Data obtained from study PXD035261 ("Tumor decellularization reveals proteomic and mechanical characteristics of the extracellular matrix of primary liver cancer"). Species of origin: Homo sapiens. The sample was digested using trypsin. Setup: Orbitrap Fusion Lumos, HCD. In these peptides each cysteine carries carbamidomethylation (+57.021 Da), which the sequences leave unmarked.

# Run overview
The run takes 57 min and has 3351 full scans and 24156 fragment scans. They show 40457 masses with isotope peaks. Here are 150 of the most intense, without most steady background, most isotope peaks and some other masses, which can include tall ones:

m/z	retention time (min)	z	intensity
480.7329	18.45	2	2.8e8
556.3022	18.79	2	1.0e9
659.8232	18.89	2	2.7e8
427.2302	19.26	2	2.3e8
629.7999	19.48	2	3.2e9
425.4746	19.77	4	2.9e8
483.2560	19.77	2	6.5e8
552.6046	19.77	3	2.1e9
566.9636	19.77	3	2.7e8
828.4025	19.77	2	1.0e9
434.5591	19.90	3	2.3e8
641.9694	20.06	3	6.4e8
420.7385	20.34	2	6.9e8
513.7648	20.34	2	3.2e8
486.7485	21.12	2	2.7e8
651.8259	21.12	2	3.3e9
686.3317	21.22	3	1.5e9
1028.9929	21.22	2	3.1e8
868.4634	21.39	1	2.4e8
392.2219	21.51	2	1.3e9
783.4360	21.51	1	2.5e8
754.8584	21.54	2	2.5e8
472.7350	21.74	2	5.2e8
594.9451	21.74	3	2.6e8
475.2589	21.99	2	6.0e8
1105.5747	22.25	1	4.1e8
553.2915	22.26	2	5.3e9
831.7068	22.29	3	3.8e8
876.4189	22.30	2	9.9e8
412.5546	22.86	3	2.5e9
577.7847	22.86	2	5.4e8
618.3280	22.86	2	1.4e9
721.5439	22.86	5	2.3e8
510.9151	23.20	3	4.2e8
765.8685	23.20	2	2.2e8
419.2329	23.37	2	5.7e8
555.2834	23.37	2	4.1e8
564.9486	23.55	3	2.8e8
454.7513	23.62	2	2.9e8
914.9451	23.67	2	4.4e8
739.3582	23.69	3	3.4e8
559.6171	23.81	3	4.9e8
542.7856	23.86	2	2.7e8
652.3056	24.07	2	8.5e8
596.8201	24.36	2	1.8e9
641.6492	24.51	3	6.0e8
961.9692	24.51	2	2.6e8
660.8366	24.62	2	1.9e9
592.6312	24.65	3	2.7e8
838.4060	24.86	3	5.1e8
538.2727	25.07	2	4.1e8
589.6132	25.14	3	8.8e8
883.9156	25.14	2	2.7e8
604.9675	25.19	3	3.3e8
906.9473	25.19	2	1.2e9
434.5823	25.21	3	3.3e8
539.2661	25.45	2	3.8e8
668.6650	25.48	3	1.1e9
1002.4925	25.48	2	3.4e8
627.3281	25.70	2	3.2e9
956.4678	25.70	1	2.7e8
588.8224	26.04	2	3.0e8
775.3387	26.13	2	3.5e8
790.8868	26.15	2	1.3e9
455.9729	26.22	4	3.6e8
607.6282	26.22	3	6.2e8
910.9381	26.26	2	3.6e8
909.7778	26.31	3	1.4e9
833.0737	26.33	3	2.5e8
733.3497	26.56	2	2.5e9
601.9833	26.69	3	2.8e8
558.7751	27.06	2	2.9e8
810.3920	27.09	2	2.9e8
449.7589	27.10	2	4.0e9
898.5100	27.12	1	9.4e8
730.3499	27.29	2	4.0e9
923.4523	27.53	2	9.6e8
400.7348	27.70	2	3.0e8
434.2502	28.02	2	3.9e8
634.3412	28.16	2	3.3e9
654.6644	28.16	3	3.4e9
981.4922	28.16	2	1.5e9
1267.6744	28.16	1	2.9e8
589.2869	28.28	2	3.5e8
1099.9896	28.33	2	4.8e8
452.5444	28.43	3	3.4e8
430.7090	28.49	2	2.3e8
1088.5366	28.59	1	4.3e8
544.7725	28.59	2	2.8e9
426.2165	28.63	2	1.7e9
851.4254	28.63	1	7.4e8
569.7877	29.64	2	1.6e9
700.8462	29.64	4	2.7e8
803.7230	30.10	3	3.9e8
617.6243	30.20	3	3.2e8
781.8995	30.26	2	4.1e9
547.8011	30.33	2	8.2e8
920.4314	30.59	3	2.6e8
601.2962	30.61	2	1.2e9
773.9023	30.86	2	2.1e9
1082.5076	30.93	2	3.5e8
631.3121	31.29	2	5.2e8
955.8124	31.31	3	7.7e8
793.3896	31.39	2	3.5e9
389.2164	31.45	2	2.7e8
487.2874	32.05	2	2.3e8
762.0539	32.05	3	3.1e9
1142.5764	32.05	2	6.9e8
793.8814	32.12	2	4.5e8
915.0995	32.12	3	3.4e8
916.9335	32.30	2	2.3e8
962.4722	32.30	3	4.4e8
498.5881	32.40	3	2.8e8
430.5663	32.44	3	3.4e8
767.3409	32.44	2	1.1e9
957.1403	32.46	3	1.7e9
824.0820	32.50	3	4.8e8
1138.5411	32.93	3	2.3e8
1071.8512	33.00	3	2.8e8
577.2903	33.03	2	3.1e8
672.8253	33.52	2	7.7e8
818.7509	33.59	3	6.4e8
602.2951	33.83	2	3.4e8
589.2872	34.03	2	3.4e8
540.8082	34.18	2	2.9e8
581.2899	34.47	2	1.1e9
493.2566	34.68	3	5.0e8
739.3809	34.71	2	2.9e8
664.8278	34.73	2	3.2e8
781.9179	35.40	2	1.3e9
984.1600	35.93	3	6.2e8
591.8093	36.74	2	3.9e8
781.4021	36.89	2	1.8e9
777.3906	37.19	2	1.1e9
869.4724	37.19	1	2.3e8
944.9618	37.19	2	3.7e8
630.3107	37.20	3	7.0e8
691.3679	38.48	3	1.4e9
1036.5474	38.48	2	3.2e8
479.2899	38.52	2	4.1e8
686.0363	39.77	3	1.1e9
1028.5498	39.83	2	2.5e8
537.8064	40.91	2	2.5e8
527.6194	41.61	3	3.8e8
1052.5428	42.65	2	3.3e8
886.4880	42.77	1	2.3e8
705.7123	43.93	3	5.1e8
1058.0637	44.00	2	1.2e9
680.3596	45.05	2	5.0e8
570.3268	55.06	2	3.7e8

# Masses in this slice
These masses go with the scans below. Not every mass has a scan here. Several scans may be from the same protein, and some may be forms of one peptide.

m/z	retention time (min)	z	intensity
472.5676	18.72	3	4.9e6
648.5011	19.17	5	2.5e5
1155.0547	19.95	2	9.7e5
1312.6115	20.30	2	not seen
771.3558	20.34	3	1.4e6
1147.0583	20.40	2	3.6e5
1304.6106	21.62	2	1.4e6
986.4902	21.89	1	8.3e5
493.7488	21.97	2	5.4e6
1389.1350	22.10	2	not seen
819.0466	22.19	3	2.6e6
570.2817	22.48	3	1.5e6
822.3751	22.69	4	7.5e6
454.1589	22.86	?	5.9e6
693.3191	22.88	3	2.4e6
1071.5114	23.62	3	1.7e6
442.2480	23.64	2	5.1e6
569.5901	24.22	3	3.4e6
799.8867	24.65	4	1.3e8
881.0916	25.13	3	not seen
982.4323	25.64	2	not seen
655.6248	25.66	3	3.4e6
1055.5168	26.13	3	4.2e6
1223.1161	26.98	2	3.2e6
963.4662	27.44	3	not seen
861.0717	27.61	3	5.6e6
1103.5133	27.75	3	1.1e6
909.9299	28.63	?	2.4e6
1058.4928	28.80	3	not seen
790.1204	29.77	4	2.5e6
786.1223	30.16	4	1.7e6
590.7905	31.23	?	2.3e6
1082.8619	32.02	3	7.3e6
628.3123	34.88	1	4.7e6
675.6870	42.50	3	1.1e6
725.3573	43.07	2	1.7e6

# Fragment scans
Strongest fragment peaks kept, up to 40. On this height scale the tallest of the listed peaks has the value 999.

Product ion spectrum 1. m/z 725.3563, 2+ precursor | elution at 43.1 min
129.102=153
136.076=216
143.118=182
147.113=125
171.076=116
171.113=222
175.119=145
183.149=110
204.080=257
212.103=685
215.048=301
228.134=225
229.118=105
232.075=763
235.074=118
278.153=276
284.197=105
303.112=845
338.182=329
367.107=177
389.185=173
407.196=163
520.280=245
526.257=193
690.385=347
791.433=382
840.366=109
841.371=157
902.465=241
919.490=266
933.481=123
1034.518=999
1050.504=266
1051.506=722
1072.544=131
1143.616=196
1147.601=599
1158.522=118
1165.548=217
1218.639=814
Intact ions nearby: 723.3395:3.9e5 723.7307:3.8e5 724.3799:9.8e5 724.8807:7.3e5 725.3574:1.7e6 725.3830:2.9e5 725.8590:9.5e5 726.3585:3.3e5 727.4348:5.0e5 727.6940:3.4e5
Peptide: ACALDQTGLLEMK
How sure: 99%
Matched peaks:
147.113 → y1
278.153 → y2
407.196 → y3
520.280 → y4
690.385 → y6
791.433 → y7
919.490 → y8
1034.518 → y9
1147.601 → y10
1218.639 → y11
232.075 → b2
303.112 → b3
129.102 → y1-H2O
389.185 → y3-H2O
902.465 → y8-NH3
204.080 → a2
143.118 → internal GL-CO
171.113 → internal GL
229.118 → internal LD
284.197 → internal GLL

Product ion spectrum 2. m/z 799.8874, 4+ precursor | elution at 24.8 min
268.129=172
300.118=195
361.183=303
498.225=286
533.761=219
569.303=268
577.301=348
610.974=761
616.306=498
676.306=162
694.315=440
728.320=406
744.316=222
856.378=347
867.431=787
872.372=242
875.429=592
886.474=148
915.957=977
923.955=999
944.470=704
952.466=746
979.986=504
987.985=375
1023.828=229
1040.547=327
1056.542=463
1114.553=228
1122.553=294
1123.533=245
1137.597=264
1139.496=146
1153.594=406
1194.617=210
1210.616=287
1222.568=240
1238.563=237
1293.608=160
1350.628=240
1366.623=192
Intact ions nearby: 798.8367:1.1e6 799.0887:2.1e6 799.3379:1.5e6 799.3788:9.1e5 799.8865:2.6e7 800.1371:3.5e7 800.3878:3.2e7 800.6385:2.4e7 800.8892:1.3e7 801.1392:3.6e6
Peptide: GAP(ox)GEKGEGGPP(ox)GVAGPP(ox)GGSGPAGPP(ox)GP(ox)QGVKGER
How sure: 25%
Other contenders: other (75%)
Matched peaks:
361.183 → y3
886.474 → y8
1056.542 → y10
1153.594 → y11
577.301 → y11^2+
1210.616 → y12
875.429 → y19^2+
923.955 → y20^2+
616.306 → y20^3+
952.466 → y21^2+
987.985 → y22^2+
1122.553 → y25^2+
856.378 → b10
1222.568 → b14
1293.608 → b15
1350.628 → b16
268.129 → internal GPP(ox)
300.118 → internal P(ox)GE

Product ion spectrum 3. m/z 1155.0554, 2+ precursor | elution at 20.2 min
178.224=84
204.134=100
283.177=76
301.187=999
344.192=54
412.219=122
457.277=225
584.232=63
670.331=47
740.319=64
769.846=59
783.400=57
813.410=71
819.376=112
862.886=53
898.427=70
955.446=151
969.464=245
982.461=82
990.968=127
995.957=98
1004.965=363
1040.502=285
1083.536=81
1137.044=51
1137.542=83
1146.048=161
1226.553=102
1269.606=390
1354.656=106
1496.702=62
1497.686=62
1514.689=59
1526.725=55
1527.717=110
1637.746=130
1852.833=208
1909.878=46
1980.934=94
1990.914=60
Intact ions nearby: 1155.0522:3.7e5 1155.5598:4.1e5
Peptide: GGLGSP(ox)GP(ox)KGDKGEP(ox)GGP(ox)GADGVPGK
How sure: 40%
Other contenders: other (60%)
Matched peaks:
204.134 → y2
301.187 → y3
457.277 → y5
813.410 → y9
1040.502 → y12
1354.656 → y15
969.464 → y21^2+
783.400 → b9
955.446 → b11
1083.536 → b12
1269.606 → b14
1496.702 → b17
1852.833 → b21
1004.965 → b23^2+
283.177 → y3-H2O
1990.914 → b23-H2O
995.957 → b23-H2O^2+
1146.048 → p-H2O^2+
412.219 → internal P(ox)GP(ox)K

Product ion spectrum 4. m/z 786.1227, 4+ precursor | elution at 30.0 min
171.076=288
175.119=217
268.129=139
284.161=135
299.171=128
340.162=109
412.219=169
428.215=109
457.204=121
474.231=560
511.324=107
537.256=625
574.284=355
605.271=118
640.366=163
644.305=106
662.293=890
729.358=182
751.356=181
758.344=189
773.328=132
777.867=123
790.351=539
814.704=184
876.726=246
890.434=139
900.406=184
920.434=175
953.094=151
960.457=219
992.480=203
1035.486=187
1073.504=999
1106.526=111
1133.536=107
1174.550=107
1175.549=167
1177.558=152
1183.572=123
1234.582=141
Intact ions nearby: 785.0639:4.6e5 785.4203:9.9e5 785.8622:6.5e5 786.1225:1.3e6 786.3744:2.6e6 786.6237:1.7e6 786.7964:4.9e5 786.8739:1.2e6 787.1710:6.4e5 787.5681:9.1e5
Peptide: GGAGPP(ox)GPEGGKGAAGPP(ox)GPP(ox)GAAGTP(ox)GLQGMP(ox)GER
How sure: 30%
Other contenders: other (70%)
Matched peaks:
175.119 → y1
474.231 → y4
605.271 → y5
662.293 → y6
790.351 → y7
960.457 → y9
1073.504 → y10
537.256 → y10^2+
1174.550 → y11
340.162 → b5
1035.486 → b13
1106.526 → b14
1177.558 → b15
1234.582 → b16
751.356 → b19^2+
920.434 → b23^2+
457.204 → y4-NH3
773.328 → y7-NH3
171.076 → internal P(ox)G
268.129 → internal GPP(ox)
284.161 → internal P(ox)GL
299.171 → internal GLQ
412.219 → internal P(ox)GLQ

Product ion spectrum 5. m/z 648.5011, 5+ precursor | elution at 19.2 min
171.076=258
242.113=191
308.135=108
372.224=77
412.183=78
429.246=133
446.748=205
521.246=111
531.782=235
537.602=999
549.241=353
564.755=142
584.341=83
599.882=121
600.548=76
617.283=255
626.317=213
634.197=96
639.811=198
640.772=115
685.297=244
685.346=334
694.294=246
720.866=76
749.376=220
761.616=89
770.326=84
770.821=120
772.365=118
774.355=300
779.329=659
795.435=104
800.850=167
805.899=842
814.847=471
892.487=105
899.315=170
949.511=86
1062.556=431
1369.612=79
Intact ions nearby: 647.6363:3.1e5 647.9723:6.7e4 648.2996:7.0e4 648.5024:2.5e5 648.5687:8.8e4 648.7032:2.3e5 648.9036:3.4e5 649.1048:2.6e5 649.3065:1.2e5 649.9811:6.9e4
Peptide: DGSP(ox)GGKGDRGENGSP(ox)GAP(ox)GAP(ox)GHP(ox)GPP(ox)GPVGPAGK
How sure: 30%
Other contenders: other (70%)
Matched peaks:
372.224 → y4
429.246 → y5
795.435 → y9
892.487 → y10
446.748 → y10^2+
949.511 → y11
1062.556 → y12
531.782 → y12^2+
685.346 → y15^2+
720.866 → y16^2+
749.376 → y17^2+
805.899 → y18^2+
537.602 → y18^3+
694.294 → b15^2+
779.329 → b17^2+
814.847 → b18^2+
770.326 → b17-H2O^2+
770.821 → b17-NH3^2+
171.076 → internal P(ox)G
242.113 → internal P(ox)GA
308.135 → internal P(ox)GH
412.183 → internal P(ox)GAP(ox)G
549.241 → internal P(ox)GAP(ox)GH

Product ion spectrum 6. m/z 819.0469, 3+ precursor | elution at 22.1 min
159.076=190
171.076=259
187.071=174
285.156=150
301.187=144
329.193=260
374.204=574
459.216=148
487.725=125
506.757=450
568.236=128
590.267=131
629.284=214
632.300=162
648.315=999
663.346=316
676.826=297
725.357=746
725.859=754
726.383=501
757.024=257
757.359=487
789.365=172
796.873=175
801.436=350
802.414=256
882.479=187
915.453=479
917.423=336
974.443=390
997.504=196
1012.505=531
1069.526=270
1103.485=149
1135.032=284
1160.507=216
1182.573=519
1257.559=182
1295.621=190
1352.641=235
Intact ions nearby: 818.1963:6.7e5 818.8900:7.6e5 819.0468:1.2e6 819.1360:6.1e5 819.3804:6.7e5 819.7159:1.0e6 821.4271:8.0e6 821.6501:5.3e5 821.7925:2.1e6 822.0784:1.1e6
Peptide: GEP(ox)GPQGHAGAQGP(ox)P(ox)GPP(ox)GINGSP(ox)GGK
How sure: 30%
Other contenders: other (70%)
Matched peaks:
374.204 → y4
632.300 → y7
915.453 → y10
1012.505 → y11
506.757 → y11^2+
1069.526 → y12
1182.573 → y13
1295.621 → y14
648.315 → y14^2+
1352.641 → y15
676.826 → y15^2+
1135.032 → y25^2+
757.024 → y25^3+
187.071 → b2
1103.485 → b12
1160.507 → b13
159.076 → a2
171.076 → internal P(ox)G
285.156 → internal GIN
590.267 → internal P(ox)GPQGH
757.359 → y25^3+ isotope

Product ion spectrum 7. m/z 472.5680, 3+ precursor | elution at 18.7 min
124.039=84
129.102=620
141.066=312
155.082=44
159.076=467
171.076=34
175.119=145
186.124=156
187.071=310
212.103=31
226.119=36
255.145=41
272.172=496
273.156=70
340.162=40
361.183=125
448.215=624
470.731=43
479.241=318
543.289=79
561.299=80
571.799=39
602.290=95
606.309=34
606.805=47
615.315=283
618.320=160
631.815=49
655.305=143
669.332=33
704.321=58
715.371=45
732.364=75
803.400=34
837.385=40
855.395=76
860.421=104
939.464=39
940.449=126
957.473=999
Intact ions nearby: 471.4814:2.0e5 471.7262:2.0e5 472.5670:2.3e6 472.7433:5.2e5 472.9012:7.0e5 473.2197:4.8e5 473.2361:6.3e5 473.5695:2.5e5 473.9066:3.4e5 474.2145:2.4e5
Peptide: GESGKPGANGLSGER
How sure: 99%
Matched peaks:
175.119 → y1
361.183 → y3
448.215 → y4
561.299 → y5
618.320 → y6
732.364 → y7
803.400 → y8
860.421 → y9
957.473 → y10
479.241 → y10^2+
543.289 → y11^2+
571.799 → y12^2+
615.315 → y13^2+
187.071 → b2
855.395 → b10
939.464 → y10-H2O
940.449 → y10-NH3
470.731 → y10-NH3^2+
606.309 → y13-H2O^2+
606.805 → y13-NH3^2+
837.385 → b10-H2O
159.076 → a2
155.082 → internal PG
186.124 → internal GK
226.119 → internal PGA
255.145 → internal SGK-H2O
273.156 → internal SGK
340.162 → internal PGAN

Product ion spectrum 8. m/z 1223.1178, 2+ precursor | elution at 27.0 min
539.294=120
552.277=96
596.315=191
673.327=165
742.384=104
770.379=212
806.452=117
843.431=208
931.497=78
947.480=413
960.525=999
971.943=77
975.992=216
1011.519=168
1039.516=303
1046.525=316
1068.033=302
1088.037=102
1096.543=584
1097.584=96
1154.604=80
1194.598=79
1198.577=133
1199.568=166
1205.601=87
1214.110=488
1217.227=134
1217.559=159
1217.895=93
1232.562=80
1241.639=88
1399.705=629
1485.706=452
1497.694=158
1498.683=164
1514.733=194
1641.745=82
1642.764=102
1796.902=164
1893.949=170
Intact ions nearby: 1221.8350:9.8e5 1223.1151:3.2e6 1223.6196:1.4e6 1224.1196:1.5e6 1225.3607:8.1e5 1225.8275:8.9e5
Peptide: GPVGPSGPPGKDGTSGHPGPIGPP(ox)GPR
How sure: 65%
Other contenders: other (35%)
Matched peaks:
539.294 → y5
596.315 → y6
806.452 → y8
960.525 → y10
1097.584 → y11
1154.604 → y12
1241.639 → y13
1399.705 → y15
1514.733 → y16
1796.902 → y19
1893.949 → y20
947.480 → y20^2+
975.992 → y21^2+
1068.033 → y23^2+
1096.543 → y24^2+
1194.598 → y26^2+
552.277 → b7
931.497 → b11
1046.525 → b12
1485.706 → b17
1497.694 → y16-NH3
1088.037 → y24-NH3^2+
1214.110 → p-H2O^2+

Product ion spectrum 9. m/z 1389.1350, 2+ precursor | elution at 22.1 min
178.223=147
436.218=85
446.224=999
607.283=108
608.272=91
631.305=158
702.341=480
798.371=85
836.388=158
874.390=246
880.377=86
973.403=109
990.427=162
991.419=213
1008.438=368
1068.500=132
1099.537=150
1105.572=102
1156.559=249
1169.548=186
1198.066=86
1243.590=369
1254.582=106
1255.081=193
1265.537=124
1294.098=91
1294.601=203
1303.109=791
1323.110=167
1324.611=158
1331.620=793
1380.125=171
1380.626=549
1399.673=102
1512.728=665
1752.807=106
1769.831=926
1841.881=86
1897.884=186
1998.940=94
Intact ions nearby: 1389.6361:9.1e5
Peptide: DGPP(ox)GPAGNTGAP(ox)GSP(ox)GVSGPKGDAGQP(ox)GEK
How sure: 75%
Other contenders: other (25%)
Matched peaks:
446.224 → y4
631.305 → y6
702.341 → y7
874.390 → y9
1099.537 → y11
1156.559 → y12
1243.590 → y13
1399.673 → y15
1512.728 → y16
1769.831 → y19
1897.884 → y21
1998.940 → y22
1169.548 → y26^2+
1198.066 → y27^2+
1254.582 → y28^2+
1303.109 → y29^2+
1331.620 → y30^2+
608.272 → b7
880.377 → b10
1008.438 → b12
1265.537 → b15
1752.807 → y19-NH3
1294.098 → y29-H2O^2+
1294.601 → y29-NH3^2+
1323.110 → y30-NH3^2+
990.427 → b12-H2O
991.419 → b12-NH3
1380.125 → p-H2O^2+
1380.626 → p-NH3^2+
436.218 → internal PP(ox)GPA
1255.081 → y28^2+ isotope

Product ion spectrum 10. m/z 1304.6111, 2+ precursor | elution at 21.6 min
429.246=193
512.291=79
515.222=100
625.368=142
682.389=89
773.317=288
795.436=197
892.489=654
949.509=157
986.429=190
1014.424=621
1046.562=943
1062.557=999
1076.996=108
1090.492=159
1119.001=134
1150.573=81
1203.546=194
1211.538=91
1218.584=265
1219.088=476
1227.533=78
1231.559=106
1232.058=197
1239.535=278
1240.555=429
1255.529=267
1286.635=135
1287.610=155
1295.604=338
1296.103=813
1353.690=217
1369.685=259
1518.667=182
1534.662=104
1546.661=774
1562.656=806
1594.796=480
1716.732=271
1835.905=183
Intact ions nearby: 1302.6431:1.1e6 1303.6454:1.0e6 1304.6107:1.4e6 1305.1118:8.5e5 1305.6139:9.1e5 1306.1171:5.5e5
Peptide: GDRGENGSP(ox)GAPGAP(ox)GHP(ox)GPP(ox)GPVGPAGK
How sure: 25%
Other contenders: GDRGENGSP(ox)GAP(ox)GAP(ox)GHPGPP(ox)GPVGPAGK (25%); GDRGENGSP(ox)GAP(ox)GAPGHP(ox)GPP(ox)GPVGPAGK (20%); other (30%)
Localization is not certain.
Matched peaks for the first candidate:
429.246 → y5
625.368 → y7
682.389 → y8
795.436 → y9
892.489 → y10
949.509 → y11
1062.557 → y12
1369.685 → y15
1594.796 → y18
1835.905 → y21
1218.584 → y27^2+
515.222 → b5
773.317 → b8
1014.424 → b11
1239.535 → b14
1546.661 → b17
1716.732 → b19
1090.492 → b24^2+
1119.001 → b25^2+
1231.559 → b28^2+
986.429 → a11
1211.538 → a14
1518.667 → a17
1295.604 → p-H2O^2+
1296.103 → p-NH3^2+
1219.088 → y27^2+ isotope
1232.058 → b28^2+ isotope

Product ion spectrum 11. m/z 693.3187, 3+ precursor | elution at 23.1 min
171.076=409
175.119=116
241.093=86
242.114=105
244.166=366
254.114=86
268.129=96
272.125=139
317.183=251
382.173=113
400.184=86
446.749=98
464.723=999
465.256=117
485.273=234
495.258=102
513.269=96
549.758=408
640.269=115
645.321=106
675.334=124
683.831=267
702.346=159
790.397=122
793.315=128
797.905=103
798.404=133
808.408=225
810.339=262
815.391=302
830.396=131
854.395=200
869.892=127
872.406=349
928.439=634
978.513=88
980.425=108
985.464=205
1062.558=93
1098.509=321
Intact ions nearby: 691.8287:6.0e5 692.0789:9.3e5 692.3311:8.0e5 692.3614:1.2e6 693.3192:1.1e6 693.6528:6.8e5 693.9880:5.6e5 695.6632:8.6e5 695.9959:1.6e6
Peptide: GLP(ox)GPP(ox)GSNGNP(ox)GP(ox)P(ox)GPSGSP(ox)GK
How sure: 30%
Other contenders: other (70%)
Matched peaks:
317.183 → y3
645.321 → y7
702.346 → y8
815.391 → y9
928.439 → y10
464.723 → y10^2+
985.464 → y11
1098.509 → y12
549.758 → y12^2+
171.076 → internal P(ox)G
242.114 → internal GPS
268.129 → internal P(ox)GP

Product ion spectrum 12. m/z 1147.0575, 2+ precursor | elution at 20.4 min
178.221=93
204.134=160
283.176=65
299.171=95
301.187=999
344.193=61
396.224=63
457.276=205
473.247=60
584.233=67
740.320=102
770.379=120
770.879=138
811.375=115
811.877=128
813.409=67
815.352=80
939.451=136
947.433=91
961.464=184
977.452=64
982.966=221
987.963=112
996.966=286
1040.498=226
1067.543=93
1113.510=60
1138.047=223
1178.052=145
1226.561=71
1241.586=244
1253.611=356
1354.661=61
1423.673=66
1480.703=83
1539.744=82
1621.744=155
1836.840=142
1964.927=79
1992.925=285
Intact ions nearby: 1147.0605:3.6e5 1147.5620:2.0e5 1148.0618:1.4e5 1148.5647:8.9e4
Peptide: GGLGSP(ox)GPKGDKGEP(ox)GGP(ox)GADGVPGK
How sure: 35%
Other contenders: other (65%)
Matched peaks:
204.134 → y2
301.187 → y3
457.276 → y5
813.409 → y9
1040.498 → y12
1226.561 → y14
1354.661 → y15
961.464 → y21^2+
939.451 → b11
1067.543 → b12
1253.611 → b14
1423.673 → b16
1480.703 → b17
1836.840 → b21
947.433 → b22^2+
1992.925 → b23
996.966 → b23^2+
283.176 → y3-H2O
987.963 → b23-H2O^2+
1964.927 → a23
1138.047 → p-H2O^2+
396.224 → internal P(ox)GPK

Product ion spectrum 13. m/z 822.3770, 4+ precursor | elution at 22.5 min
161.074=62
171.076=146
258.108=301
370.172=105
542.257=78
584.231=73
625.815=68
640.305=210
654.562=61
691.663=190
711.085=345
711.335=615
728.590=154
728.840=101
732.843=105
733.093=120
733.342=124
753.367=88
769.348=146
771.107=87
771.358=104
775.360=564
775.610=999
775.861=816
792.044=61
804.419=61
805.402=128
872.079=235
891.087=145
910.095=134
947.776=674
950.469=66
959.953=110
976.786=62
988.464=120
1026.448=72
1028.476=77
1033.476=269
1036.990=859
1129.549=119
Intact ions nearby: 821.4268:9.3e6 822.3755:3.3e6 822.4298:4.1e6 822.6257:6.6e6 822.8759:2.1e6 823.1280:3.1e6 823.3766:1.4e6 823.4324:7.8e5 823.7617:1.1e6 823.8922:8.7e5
Peptide: GMP(ox)GSP(ox)GGPGSDGKPGPP(ox)GSQGESGRP(ox)GP(ox)PGPSGPR
How sure: 15%
Other contenders: GMP(ox)GSP(ox)GGPGSDGKPGP(ox)PGSQGESGRP(ox)GPP(ox)GPSGPR (15%); other (70%)
Localization is not certain.
Matched peaks for the first candidate:
950.469 → y10
625.815 → y13^2+
959.953 → y20^2+
640.305 → y20^3+
988.464 → y21^2+
1036.990 → y22^2+
691.663 → y22^3+
1129.549 → y24^2+
753.367 → y24^3+
872.079 → y28^3+
891.087 → y29^3+
910.095 → y30^3+
947.776 → y31^3+
976.786 → y32^3+
1033.476 → y34^3+
775.360 → y34^4+
1028.476 → y22-NH3^2+
161.074 → a2
258.108 → internal P(ox)GS
542.257 → internal PGSDGK
775.610 → y34^4+ isotope
775.861 → y34^4+ 2nd isotope

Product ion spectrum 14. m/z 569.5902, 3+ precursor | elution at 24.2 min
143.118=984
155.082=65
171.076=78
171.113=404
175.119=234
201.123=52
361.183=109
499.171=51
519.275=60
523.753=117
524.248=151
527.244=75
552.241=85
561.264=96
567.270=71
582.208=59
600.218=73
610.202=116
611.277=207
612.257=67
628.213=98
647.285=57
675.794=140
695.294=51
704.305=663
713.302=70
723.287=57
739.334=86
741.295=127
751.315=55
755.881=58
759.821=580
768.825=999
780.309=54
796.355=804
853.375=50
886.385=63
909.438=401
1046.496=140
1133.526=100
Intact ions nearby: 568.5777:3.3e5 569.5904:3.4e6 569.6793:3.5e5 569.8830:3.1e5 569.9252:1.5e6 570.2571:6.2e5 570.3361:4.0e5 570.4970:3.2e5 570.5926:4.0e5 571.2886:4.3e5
Peptide: AVEGGCSHLGQSYADR
How sure: 99%
Matched peaks:
175.119 → y1
361.183 → y3
524.248 → y4
611.277 → y5
739.334 → y6
796.355 → y7
909.438 → y8
1046.496 → y9
523.753 → y9^2+
1133.526 → y10
567.270 → y10^2+
647.285 → y11^2+
675.794 → y12^2+
704.305 → y13^2+
768.825 → y14^2+
171.113 → b2
695.294 → y13-H2O^2+
759.821 → y14-H2O^2+
780.309 → b8-H2O
143.118 → a2

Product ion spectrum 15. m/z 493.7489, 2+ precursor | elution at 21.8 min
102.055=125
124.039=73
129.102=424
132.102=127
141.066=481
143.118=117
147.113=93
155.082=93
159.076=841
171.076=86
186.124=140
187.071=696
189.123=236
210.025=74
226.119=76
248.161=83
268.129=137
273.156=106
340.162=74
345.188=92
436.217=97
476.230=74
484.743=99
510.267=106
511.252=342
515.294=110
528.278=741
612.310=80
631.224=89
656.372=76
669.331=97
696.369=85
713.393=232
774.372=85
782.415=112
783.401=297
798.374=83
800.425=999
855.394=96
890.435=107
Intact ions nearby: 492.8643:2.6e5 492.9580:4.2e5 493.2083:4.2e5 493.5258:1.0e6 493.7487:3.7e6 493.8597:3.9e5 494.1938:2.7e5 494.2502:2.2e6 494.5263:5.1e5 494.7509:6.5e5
Against scan 7, the neutral mass is about 429.20 Da lighter. Recurring here: scan 7's b2 and b10. Shifted by that mass: scan 7's y5 to 132.102 (y1 here), y6 to 189.123 (y2 here), y10 to 528.278 (y6 here).
Peptide: GESGKPGANGL
How sure: 99%
Matched peaks:
132.102 → y1
189.123 → y2
528.278 → y6
656.372 → y7
713.393 → y8
800.425 → y9
187.071 → b2
798.374 → b9
855.394 → b10
511.252 → y6-NH3
696.369 → y8-NH3
782.415 → y9-H2O
783.401 → y9-NH3
159.076 → a2
484.743 → p-H2O^2+
155.082 → internal PG
186.124 → internal GK
226.119 → internal PGA
273.156 → internal SGK
340.162 → internal PGAN
102.055 → imm E

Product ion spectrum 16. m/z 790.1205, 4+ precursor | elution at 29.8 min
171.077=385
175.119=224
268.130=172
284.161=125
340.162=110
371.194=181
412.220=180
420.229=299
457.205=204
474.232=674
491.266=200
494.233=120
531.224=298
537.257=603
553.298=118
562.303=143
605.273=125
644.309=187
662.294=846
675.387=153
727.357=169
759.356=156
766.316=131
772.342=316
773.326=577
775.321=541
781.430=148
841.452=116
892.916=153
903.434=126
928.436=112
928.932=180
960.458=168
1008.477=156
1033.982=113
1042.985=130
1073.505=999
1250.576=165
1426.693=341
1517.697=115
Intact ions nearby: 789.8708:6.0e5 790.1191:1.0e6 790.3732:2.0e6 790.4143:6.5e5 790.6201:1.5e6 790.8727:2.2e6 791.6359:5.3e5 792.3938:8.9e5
Peptide: GGAGPP(ox)GP(ox)EGGKGAAGPP(ox)GPP(ox)GAAGTP(ox)GLQGMP(ox)GER
How sure: 35%
Other contenders: other (65%)
Matched peaks:
175.119 → y1
474.232 → y4
605.273 → y5
662.294 → y6
903.434 → y8
960.458 → y9
1073.505 → y10
537.257 → y10^2+
340.162 → b5
1250.576 → b16
1517.697 → b19
759.356 → b19^2+
892.916 → b22^2+
928.436 → b23^2+
1042.985 → b26^2+
457.205 → y4-NH3
772.342 → y7-H2O
773.326 → y7-NH3
1033.982 → b26-H2O^2+
171.077 → internal P(ox)G
268.130 → internal GPP(ox)
284.161 → internal P(ox)GL
412.220 → internal P(ox)GLQ
928.932 → b23^2+ isotope

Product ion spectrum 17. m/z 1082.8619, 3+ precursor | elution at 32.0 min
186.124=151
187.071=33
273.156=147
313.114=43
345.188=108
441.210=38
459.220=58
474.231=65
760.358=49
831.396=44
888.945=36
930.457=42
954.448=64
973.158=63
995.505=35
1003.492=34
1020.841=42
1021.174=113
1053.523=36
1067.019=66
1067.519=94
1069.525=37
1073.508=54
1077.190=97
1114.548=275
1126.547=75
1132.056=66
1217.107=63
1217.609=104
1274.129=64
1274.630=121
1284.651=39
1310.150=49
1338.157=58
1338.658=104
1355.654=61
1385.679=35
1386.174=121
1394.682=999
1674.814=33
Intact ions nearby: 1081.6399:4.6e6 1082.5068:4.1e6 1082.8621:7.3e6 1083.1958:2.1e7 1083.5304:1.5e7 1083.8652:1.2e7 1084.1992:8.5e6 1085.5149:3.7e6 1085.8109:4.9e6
Peptide: GESGKP(ox)GANGLSGERGPP(ox)GPQGLP(ox)GLAGTAGEP(ox)GR
How sure: 35%
Other contenders: other (65%)
Matched peaks:
345.188 → y3
474.231 → y4
760.358 → y8
831.396 → y9
1114.548 → y12
1284.651 → y14
888.945 → y19^2+
995.505 → y21^2+
1132.056 → y24^2+
1217.107 → y26^2+
1274.129 → y27^2+
1338.157 → y29^2+
1394.682 → y30^2+
1020.841 → y33^3+
187.071 → b2
459.220 → b5
1067.019 → b23^2+
1385.679 → y30-H2O^2+
1386.174 → y30-NH3^2+
313.114 → b4-H2O
441.210 → b5-H2O
1077.190 → p-NH3^3+
186.124 → internal GK
273.156 → internal SGK
1021.174 → y33^3+ isotope
1067.519 → b23^2+ isotope
1217.609 → y26^2+ isotope
1274.630 → y27^2+ isotope
1338.658 → y29^2+ isotope

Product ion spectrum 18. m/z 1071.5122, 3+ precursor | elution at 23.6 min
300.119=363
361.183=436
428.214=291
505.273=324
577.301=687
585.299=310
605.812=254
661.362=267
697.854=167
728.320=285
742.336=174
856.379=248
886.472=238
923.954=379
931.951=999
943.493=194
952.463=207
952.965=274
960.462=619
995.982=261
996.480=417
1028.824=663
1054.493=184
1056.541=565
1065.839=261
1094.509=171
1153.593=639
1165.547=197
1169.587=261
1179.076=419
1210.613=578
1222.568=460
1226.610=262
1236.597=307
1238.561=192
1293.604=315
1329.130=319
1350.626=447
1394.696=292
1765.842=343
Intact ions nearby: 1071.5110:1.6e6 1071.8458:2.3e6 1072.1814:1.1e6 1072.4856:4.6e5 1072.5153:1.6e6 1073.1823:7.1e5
Peptide: unidentified

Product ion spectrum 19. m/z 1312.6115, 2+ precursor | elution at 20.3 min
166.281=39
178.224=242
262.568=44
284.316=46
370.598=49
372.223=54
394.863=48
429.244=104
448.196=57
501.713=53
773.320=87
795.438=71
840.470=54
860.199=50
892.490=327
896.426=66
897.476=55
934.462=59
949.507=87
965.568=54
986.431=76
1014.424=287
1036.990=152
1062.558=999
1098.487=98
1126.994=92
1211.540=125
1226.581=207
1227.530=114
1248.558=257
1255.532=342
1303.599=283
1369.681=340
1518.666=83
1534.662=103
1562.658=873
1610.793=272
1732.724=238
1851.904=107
Peptide: GDRGENGSP(ox)GAP(ox)GAP(ox)GHP(ox)GPP(ox)GPVGPAGK
How sure: 35%
Other contenders: other (65%)
Matched peaks:
372.223 → y4
429.244 → y5
795.438 → y9
892.490 → y10
949.507 → y11
1062.558 → y12
1369.681 → y15
1610.793 → y18
1851.904 → y21
1226.581 → y27^2+
773.320 → b8
1014.424 → b11
1255.532 → b14
1562.658 → b17
1732.724 → b19
1098.487 → b24^2+
1126.994 → b25^2+
986.431 → a11
1227.530 → a14
1534.662 → a17
1303.599 → p-H2O^2+

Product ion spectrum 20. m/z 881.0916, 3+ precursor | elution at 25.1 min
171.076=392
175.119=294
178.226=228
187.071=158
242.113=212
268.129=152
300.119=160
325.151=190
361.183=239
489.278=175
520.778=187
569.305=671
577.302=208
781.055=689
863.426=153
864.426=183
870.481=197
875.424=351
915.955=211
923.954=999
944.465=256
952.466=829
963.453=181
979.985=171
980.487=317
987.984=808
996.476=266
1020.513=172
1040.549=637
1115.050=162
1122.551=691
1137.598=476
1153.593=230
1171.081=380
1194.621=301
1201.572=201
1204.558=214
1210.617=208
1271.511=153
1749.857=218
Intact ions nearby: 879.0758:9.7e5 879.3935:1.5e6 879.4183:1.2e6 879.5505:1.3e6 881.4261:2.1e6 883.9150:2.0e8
Peptide: GEGGPP(ox)GVAGPP(ox)GGSGP(ox)AGPP(ox)GPQGVKGER
How sure: 30%
Other contenders: GEGGPP(ox)GVAGPP(ox)GGSGPAGP(ox)P(ox)GPQGVKGER (5%); other (65%)
Localization is not certain.
Matched peaks for the first candidate:
175.119 → y1
361.183 → y3
489.278 → y4
870.481 → y8
1040.549 → y10
520.778 → y10^2+
1137.598 → y11
569.305 → y11^2+
1194.621 → y12
1749.857 → y19
875.424 → y19^2+
923.954 → y20^2+
952.466 → y21^2+
987.984 → y22^2+
1122.551 → y25^2+
1171.081 → y26^2+
187.071 → b2
171.076 → internal P(ox)G
242.113 → internal GP(ox)A
268.129 → internal GPP(ox)
325.151 → internal GGPP(ox)

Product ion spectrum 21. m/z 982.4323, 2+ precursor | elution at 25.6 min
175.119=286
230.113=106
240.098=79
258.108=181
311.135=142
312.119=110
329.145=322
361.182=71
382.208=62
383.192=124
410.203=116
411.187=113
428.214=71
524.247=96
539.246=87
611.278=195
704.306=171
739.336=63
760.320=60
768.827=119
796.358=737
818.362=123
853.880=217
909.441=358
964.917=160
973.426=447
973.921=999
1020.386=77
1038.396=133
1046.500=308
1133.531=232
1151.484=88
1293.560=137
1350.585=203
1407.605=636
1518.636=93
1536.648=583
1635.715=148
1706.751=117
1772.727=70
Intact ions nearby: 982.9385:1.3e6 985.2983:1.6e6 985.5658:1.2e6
Against scan 14, this peptide measures about 257.10 Da heavier. Recurring here: scan 14's y5, y6, y7, y8, y9, y10, y13^2+ and y14^2+. Shifted by that mass: that scan's b2 to 428.214 (b4 here).
Peptide: QEAVEGGCSHLGQSYADR
How sure: 99%
Matched peaks:
175.119 → y1
361.182 → y3
524.247 → y4
611.278 → y5
739.336 → y6
796.358 → y7
909.441 → y8
1046.500 → y9
1133.531 → y10
1293.560 → y11
1350.585 → y12
1407.605 → y13
704.306 → y13^2+
1536.648 → y14
768.827 → y14^2+
1635.715 → y15
818.362 → y15^2+
1706.751 → y16
853.880 → y16^2+
258.108 → b2
329.145 → b3
428.214 → b4
1518.636 → y14-H2O
760.320 → y14-NH3^2+
240.098 → b2-H2O
311.135 → b3-H2O
312.119 → b3-NH3
410.203 → b4-H2O
411.187 → b4-NH3
539.246 → b5-H2O
1038.396 → b10-NH3
1151.484 → b11-NH3
1772.727 → b17-NH3
230.113 → a2
973.426 → p-H2O^2+
973.921 → p-NH3^2+

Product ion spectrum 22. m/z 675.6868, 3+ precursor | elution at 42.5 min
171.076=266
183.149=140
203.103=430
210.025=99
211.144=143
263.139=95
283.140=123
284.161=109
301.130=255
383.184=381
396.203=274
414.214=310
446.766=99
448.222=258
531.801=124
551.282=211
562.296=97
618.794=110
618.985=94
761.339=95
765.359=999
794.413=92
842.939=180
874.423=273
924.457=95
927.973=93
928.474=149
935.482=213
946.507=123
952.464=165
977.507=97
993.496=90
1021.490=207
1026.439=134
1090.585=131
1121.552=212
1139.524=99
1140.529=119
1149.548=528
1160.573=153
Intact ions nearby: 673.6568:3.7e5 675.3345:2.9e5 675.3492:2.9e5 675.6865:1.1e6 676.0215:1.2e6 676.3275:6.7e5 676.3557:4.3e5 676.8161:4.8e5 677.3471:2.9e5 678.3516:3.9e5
Peptide: GLP(ox)GPP(ox)GIKGP(ox)AGIP(ox)GFP(ox)GMK
How sure: 20%
Other contenders: GLP(ox)GP(ox)P(ox)GIKGPAGIP(ox)GFP(ox)GMK (10%); other (70%)
Localization is not certain.
Matched peaks for the first candidate:
448.222 → y4
765.359 → y7
383.184 → y7^2+
794.413 → y16^2+
842.939 → y17^2+
927.973 → y19^2+
618.985 → y19^3+
284.161 → b3
551.282 → b6
1090.585 → b12
928.474 → y19^2+ isotope

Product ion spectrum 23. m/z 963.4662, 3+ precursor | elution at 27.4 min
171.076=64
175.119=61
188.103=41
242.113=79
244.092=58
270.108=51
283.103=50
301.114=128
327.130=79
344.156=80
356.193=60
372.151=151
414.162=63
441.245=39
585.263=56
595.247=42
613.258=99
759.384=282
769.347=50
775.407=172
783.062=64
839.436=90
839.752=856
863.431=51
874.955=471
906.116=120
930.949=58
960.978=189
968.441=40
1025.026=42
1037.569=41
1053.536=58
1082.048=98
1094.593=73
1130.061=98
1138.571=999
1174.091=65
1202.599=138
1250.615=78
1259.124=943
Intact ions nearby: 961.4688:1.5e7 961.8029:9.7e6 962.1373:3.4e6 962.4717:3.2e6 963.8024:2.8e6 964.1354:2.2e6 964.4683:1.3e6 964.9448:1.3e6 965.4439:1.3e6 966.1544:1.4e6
Peptide: GDAGAP(ox)GAP(ox)GGKGDAGAP(ox)GERGPP(ox)GLAGAP(ox)GLR
How sure: 70%
Other contenders: other (30%)
Matched peaks:
175.119 → y1
1037.569 → y11
1094.593 → y12
775.407 → y16^2+
839.436 → y18^2+
874.955 → y19^2+
960.978 → y21^2+
1025.026 → y22^2+
1053.536 → y23^2+
1082.048 → y24^2+
1138.571 → y25^2+
1174.091 → y26^2+
1202.599 → y27^2+
1259.124 → y28^2+
906.116 → y31^3+
244.092 → b3
301.114 → b4
372.151 → b5
613.258 → b8
968.441 → b12
441.245 → y4-NH3
1130.061 → y25-NH3^2+
1250.615 → y28-NH3^2+
283.103 → b4-H2O
595.247 → b8-H2O
344.156 → a5
585.263 → a8
171.076 → internal P(ox)G
242.113 → internal GAP(ox)
356.193 → internal P(ox)GGK

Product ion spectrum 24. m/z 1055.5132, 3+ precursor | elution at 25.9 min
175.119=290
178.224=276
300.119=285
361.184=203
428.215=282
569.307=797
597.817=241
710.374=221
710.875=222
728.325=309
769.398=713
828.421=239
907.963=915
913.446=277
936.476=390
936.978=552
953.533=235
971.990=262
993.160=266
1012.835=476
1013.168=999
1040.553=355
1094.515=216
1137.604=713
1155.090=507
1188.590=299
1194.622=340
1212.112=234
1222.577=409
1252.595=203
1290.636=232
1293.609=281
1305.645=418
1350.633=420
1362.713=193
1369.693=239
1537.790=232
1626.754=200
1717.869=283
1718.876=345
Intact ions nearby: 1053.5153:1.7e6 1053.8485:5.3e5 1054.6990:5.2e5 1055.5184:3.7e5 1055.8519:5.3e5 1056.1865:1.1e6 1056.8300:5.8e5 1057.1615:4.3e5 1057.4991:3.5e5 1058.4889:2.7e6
Peptide: GAP(ox)GEKGEGGPP(ox)GVAGPPGGSGPAGPP(ox)GPQGVKGER
How sure: 30%
Other contenders: other (70%)
Matched peaks:
175.119 → y1
361.184 → y3
1040.553 → y10
1137.604 → y11
569.307 → y11^2+
1194.622 → y12
597.817 → y12^2+
1362.713 → y14
710.374 → y15^2+
1717.869 → y19
907.963 → y20^2+
936.476 → y21^2+
971.990 → y22^2+
1155.090 → y26^2+
1212.112 → y28^2+
1012.835 → y34^3+
1222.577 → b14
1293.609 → b15
1350.633 → b16
300.119 → internal P(ox)GE
428.215 → internal P(ox)GEK
710.875 → y15^2+ isotope
936.978 → y21^2+ isotope
1013.168 → y34^3+ isotope
1718.876 → y19 isotope

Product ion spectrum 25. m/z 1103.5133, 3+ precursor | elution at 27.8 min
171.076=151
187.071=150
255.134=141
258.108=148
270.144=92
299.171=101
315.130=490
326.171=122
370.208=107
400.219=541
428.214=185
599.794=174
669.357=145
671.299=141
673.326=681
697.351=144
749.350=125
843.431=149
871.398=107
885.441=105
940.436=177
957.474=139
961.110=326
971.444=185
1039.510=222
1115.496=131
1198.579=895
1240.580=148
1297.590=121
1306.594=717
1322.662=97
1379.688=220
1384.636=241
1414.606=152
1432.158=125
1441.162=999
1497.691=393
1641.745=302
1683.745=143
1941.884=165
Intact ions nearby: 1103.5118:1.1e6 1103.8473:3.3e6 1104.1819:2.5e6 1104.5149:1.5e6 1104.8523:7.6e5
Peptide: GEAGIP(ox)GVP(ox)GAKGEDGKDGSP(ox)GEP(ox)GANGLP(ox)GAAGER
How sure: 40%
Other contenders: other (60%)
Matched peaks:
673.326 → y7
843.431 → y9
957.474 → y10
1198.579 → y13
599.794 → y13^2+
1384.636 → y15
1497.691 → y16
749.350 → y16^2+
1641.745 → y18
1941.884 → y21
971.444 → y21^2+
1306.594 → y28^2+
1441.162 → y31^2+
187.071 → b2
258.108 → b3
315.130 → b4
428.214 → b5
697.351 → b8
1297.590 → y28-H2O^2+
1432.158 → y31-H2O^2+
400.219 → a5
669.357 → a8
171.076 → internal P(ox)G
270.144 → internal P(ox)GV
370.208 → internal P(ox)GAK

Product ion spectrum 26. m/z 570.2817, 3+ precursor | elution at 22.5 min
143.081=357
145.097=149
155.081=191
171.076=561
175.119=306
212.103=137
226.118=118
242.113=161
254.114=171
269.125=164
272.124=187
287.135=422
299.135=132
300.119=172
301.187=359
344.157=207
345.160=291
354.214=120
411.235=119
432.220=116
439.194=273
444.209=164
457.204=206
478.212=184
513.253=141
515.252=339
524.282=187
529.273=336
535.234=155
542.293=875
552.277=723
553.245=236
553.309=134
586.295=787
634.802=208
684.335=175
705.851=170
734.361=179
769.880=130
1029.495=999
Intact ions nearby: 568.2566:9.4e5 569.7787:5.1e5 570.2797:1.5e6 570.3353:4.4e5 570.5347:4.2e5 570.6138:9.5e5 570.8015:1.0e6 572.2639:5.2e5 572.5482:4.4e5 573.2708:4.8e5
Peptide: not identified

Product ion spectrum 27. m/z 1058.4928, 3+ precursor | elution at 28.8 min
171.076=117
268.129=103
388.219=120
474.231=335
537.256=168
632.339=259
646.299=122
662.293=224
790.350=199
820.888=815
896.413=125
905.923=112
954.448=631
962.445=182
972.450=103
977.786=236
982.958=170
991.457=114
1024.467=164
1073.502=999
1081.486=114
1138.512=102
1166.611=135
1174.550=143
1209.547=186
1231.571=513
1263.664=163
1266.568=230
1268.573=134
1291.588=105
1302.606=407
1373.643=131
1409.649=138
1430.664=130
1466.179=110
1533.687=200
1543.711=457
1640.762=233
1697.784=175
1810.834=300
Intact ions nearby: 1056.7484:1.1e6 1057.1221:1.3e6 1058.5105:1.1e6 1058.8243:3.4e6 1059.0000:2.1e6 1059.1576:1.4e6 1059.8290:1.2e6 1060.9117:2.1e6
Peptide: GGAGP(ox)P(ox)GP(ox)EGGKGAAGPP(ox)GPP(ox)GAAGTP(ox)GLQGMP(ox)GER
How sure: 40%
Other contenders: other (60%)
Matched peaks:
474.231 → y4
662.293 → y6
790.350 → y7
1073.502 → y10
537.256 → y10^2+
1174.550 → y11
1231.571 → y12
1302.606 → y13
1373.643 → y14
1430.664 → y15
1543.711 → y16
1640.762 → y17
820.888 → y17^2+
1697.784 → y18
1810.834 → y19
905.923 → y19^2+
954.448 → y20^2+
982.958 → y21^2+
1409.649 → y31^2+
1466.179 → y32^2+
1138.512 → b14
1209.547 → b15
1266.568 → b16
1533.687 → b19
991.457 → b25-H2O^2+
171.076 → internal GP(ox)
268.129 → internal GPP(ox)

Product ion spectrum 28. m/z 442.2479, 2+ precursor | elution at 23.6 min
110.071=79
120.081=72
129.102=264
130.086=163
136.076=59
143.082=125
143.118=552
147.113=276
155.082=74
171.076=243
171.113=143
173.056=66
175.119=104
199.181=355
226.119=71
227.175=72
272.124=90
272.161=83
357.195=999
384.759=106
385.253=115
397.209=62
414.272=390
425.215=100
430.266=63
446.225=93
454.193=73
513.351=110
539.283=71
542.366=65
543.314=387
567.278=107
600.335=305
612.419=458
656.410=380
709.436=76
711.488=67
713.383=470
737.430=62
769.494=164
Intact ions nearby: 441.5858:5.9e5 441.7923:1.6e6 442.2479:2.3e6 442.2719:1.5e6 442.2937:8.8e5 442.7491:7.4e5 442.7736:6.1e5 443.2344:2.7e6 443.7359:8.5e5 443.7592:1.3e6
Peptide: GLP(ox)GP(ox)P(ox)GIK
How sure: 85%
Other contenders: other (15%)
Matched peaks:
147.113 → y1
430.266 → y4
543.314 → y5
272.161 → y5^2+
600.335 → y6
713.383 → y7
357.195 → y7^2+
171.113 → b2
567.278 → b6
129.102 → y1-H2O
130.086 → y1-NH3
143.118 → a2
539.283 → a6
143.082 → internal P(ox)G-CO
171.076 → internal P(ox)G
397.209 → internal LP(ox)GP(ox)
454.193 → internal P(ox)GP(ox)P(ox)G

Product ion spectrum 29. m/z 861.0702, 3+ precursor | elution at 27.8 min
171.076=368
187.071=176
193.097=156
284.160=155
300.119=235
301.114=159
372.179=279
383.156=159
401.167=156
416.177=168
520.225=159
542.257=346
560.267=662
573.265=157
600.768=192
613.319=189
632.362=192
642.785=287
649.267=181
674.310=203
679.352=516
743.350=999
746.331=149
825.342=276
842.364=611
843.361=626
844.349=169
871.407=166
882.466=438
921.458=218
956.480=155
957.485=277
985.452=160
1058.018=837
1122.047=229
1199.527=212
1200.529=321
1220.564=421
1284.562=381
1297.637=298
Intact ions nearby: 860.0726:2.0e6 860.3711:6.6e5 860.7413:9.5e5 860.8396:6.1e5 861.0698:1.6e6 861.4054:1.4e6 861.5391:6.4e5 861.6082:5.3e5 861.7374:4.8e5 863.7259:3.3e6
Peptide: GETGAP(ox)GLKGENGLP(ox)GENGAP(ox)GPM(ox)GPR
How sure: 20%
Other contenders: GETGAP(ox)GLKGENGLP(ox)GENGAP(ox)GPMGP(ox)R (5%); GETGAP(ox)GLKGENGLP(ox)GENGAP(ox)GP(ox)MGPR (5%); other (70%)
Localization is not certain.
Matched peaks for the first candidate:
743.350 → y7
372.179 → y7^2+
871.407 → y9
985.452 → y10
1284.562 → y13
642.785 → y13^2+
187.071 → b2
416.177 → b5
1297.637 → b14
679.352 → y7-CH4SO
921.458 → y10-CH4SO
1220.564 → y13-CH4SO
284.160 → internal P(ox)GL
300.119 → internal P(ox)GE
301.114 → internal GEN

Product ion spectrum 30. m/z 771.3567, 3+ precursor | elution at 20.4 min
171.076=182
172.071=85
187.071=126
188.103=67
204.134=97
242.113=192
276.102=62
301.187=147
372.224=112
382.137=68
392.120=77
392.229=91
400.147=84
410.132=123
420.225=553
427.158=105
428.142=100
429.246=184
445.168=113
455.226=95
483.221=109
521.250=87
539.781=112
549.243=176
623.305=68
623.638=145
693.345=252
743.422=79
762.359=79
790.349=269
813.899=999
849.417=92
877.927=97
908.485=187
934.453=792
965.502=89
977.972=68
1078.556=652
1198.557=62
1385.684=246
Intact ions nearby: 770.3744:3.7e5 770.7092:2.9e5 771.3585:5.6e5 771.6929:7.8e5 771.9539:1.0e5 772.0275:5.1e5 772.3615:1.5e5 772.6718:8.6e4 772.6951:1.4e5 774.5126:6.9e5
Peptide: GENGSP(ox)GAP(ox)GAP(ox)GHP(ox)GP(ox)P(ox)GPVGPAGK
How sure: 35%
Other contenders: GENGSP(ox)GAP(ox)GAP(ox)GHP(ox)GPP(ox)GP(ox)VGPAGK (35%); other (30%)
Localization is not certain.
Matched peaks for the first candidate:
204.134 → y2
372.224 → y4
429.246 → y5
908.485 → y10
965.502 → y11
1078.556 → y12
539.781 → y12^2+
1385.684 → y15
693.345 → y15^2+
813.899 → y18^2+
849.417 → y19^2+
877.927 → y20^2+
934.453 → y21^2+
977.972 → y22^2+
187.071 → b2
445.168 → b5
427.158 → b5-H2O
428.142 → b5-NH3
171.076 → internal P(ox)G
172.071 → internal NG
242.113 → internal P(ox)GA
483.221 → internal P(ox)GAP(ox)GA
549.243 → internal P(ox)GAP(ox)GH

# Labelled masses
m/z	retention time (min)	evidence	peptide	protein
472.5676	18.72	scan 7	GESGKPGANGLSGER	COL3A1
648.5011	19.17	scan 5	DGSP(ox)GGKGDRGENGSP(ox)GAP(ox)GAP(ox)GHP(ox)GPP(ox)GPVGPAGK (only a guess)	COL3A1, if the peptide is right
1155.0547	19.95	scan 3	GGLGSP(ox)GP(ox)KGDKGEP(ox)GGP(ox)GADGVPGK (only a guess)	COL3A1, if the peptide is right
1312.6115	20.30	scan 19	GDRGENGSP(ox)GAP(ox)GAP(ox)GHP(ox)GPP(ox)GPVGPAGK (only a guess)	COL3A1, if the peptide is right
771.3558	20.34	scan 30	GENGSP(ox)GAP(ox)GAP(ox)GHP(ox)GP(ox)P(ox)GPVGPAGK (only a guess)	COL3A1, if the peptide is right
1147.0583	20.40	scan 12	GGLGSP(ox)GPKGDKGEP(ox)GGP(ox)GADGVPGK (only a guess)	COL3A1, if the peptide is right
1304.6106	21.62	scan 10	GDRGENGSP(ox)GAPGAP(ox)GHP(ox)GPP(ox)GPVGPAGK (only a guess)	COL3A1, if the peptide is right
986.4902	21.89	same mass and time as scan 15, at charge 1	GESGKPGANGL	COL3A1
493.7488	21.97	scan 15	GESGKPGANGL	COL3A1
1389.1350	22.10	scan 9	DGPP(ox)GPAGNTGAP(ox)GSP(ox)GVSGPKGDAGQP(ox)GEK (uncertain)	COL3A1, if the peptide is right
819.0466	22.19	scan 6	GEP(ox)GPQGHAGAQGP(ox)P(ox)GPP(ox)GINGSP(ox)GGK (only a guess)	COL3A1, if the peptide is right
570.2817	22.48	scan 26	not assigned	-
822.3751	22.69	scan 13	GMP(ox)GSP(ox)GGPGSDGKPGPP(ox)GSQGESGRP(ox)GP(ox)PGPSGPR (only a guess)	COL3A1, if the peptide is right
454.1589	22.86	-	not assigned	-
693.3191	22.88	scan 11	GLP(ox)GPP(ox)GSNGNP(ox)GP(ox)P(ox)GPSGSP(ox)GK (only a guess)	COL3A1, if the peptide is right
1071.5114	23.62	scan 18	not assigned	-
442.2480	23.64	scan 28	GLP(ox)GP(ox)P(ox)GIK	COL3A1 (or a close relative)
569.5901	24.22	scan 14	AVEGGCSHLGQSYADR	COL3A1
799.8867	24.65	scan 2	GAP(ox)GEKGEGGPP(ox)GVAGPP(ox)GGSGPAGPP(ox)GP(ox)QGVKGER (only a guess)	COL3A1, if the peptide is right
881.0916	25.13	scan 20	GEGGPP(ox)GVAGPP(ox)GGSGP(ox)AGPP(ox)GPQGVKGER (only a guess)	COL3A1, if the peptide is right
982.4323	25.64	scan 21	QEAVEGGCSHLGQSYADR	COL3A1
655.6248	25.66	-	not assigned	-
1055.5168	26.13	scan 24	GAP(ox)GEKGEGGPP(ox)GVAGPPGGSGPAGPP(ox)GPQGVKGER (only a guess)	COL3A1, if the peptide is right
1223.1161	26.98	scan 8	GPVGPSGPPGKDGTSGHPGPIGPP(ox)GPR (uncertain)	COL3A1, if the peptide is right
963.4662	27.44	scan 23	GDAGAP(ox)GAP(ox)GGKGDAGAP(ox)GERGPP(ox)GLAGAP(ox)GLR (uncertain)	COL3A1, if the peptide is right
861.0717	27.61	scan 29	GETGAP(ox)GLKGENGLP(ox)GENGAP(ox)GPM(ox)GPR (only a guess)	COL3A1, if the peptide is right
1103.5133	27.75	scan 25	GEAGIP(ox)GVP(ox)GAKGEDGKDGSP(ox)GEP(ox)GANGLP(ox)GAAGER (only a guess)	COL3A1, if the peptide is right
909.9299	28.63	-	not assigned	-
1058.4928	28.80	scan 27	GGAGP(ox)P(ox)GP(ox)EGGKGAAGPP(ox)GPP(ox)GAAGTP(ox)GLQGMP(ox)GER (only a guess)	COL3A1, if the peptide is right
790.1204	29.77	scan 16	GGAGPP(ox)GP(ox)EGGKGAAGPP(ox)GPP(ox)GAAGTP(ox)GLQGMP(ox)GER (only a guess)	COL3A1, if the peptide is right
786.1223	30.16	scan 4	GGAGPP(ox)GPEGGKGAAGPP(ox)GPP(ox)GAAGTP(ox)GLQGMP(ox)GER (only a guess)	COL3A1, if the peptide is right
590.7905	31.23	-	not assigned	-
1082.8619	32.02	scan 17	GESGKP(ox)GANGLSGERGPP(ox)GPQGLP(ox)GLAGTAGEP(ox)GR (only a guess)	COL3A1, if the peptide is right
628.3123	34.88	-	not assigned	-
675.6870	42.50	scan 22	GLP(ox)GPP(ox)GIKGP(ox)AGIP(ox)GFP(ox)GMK (only a guess)	COL3A1, if the peptide is right
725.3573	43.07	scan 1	ACALDQTGLLEMK	SEC23A (or a close relative)

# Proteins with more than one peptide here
- Scans 7, 14, 15, 21 and 28: 5 peptides of Collagen alpha-1(III) chain (COL3A1, P02461). These scans cover residues 25-42, 243-251 and 978-992 of its 1466 residues. 1 of the peptides could also come from a close relative. Scans 2, 3, 4, 5, 6, 8, 9, 10, 11, 12, 13, 16, 17, 19, 20, 22, 23, 24, 25, 27, 29 and 30 may belong here too.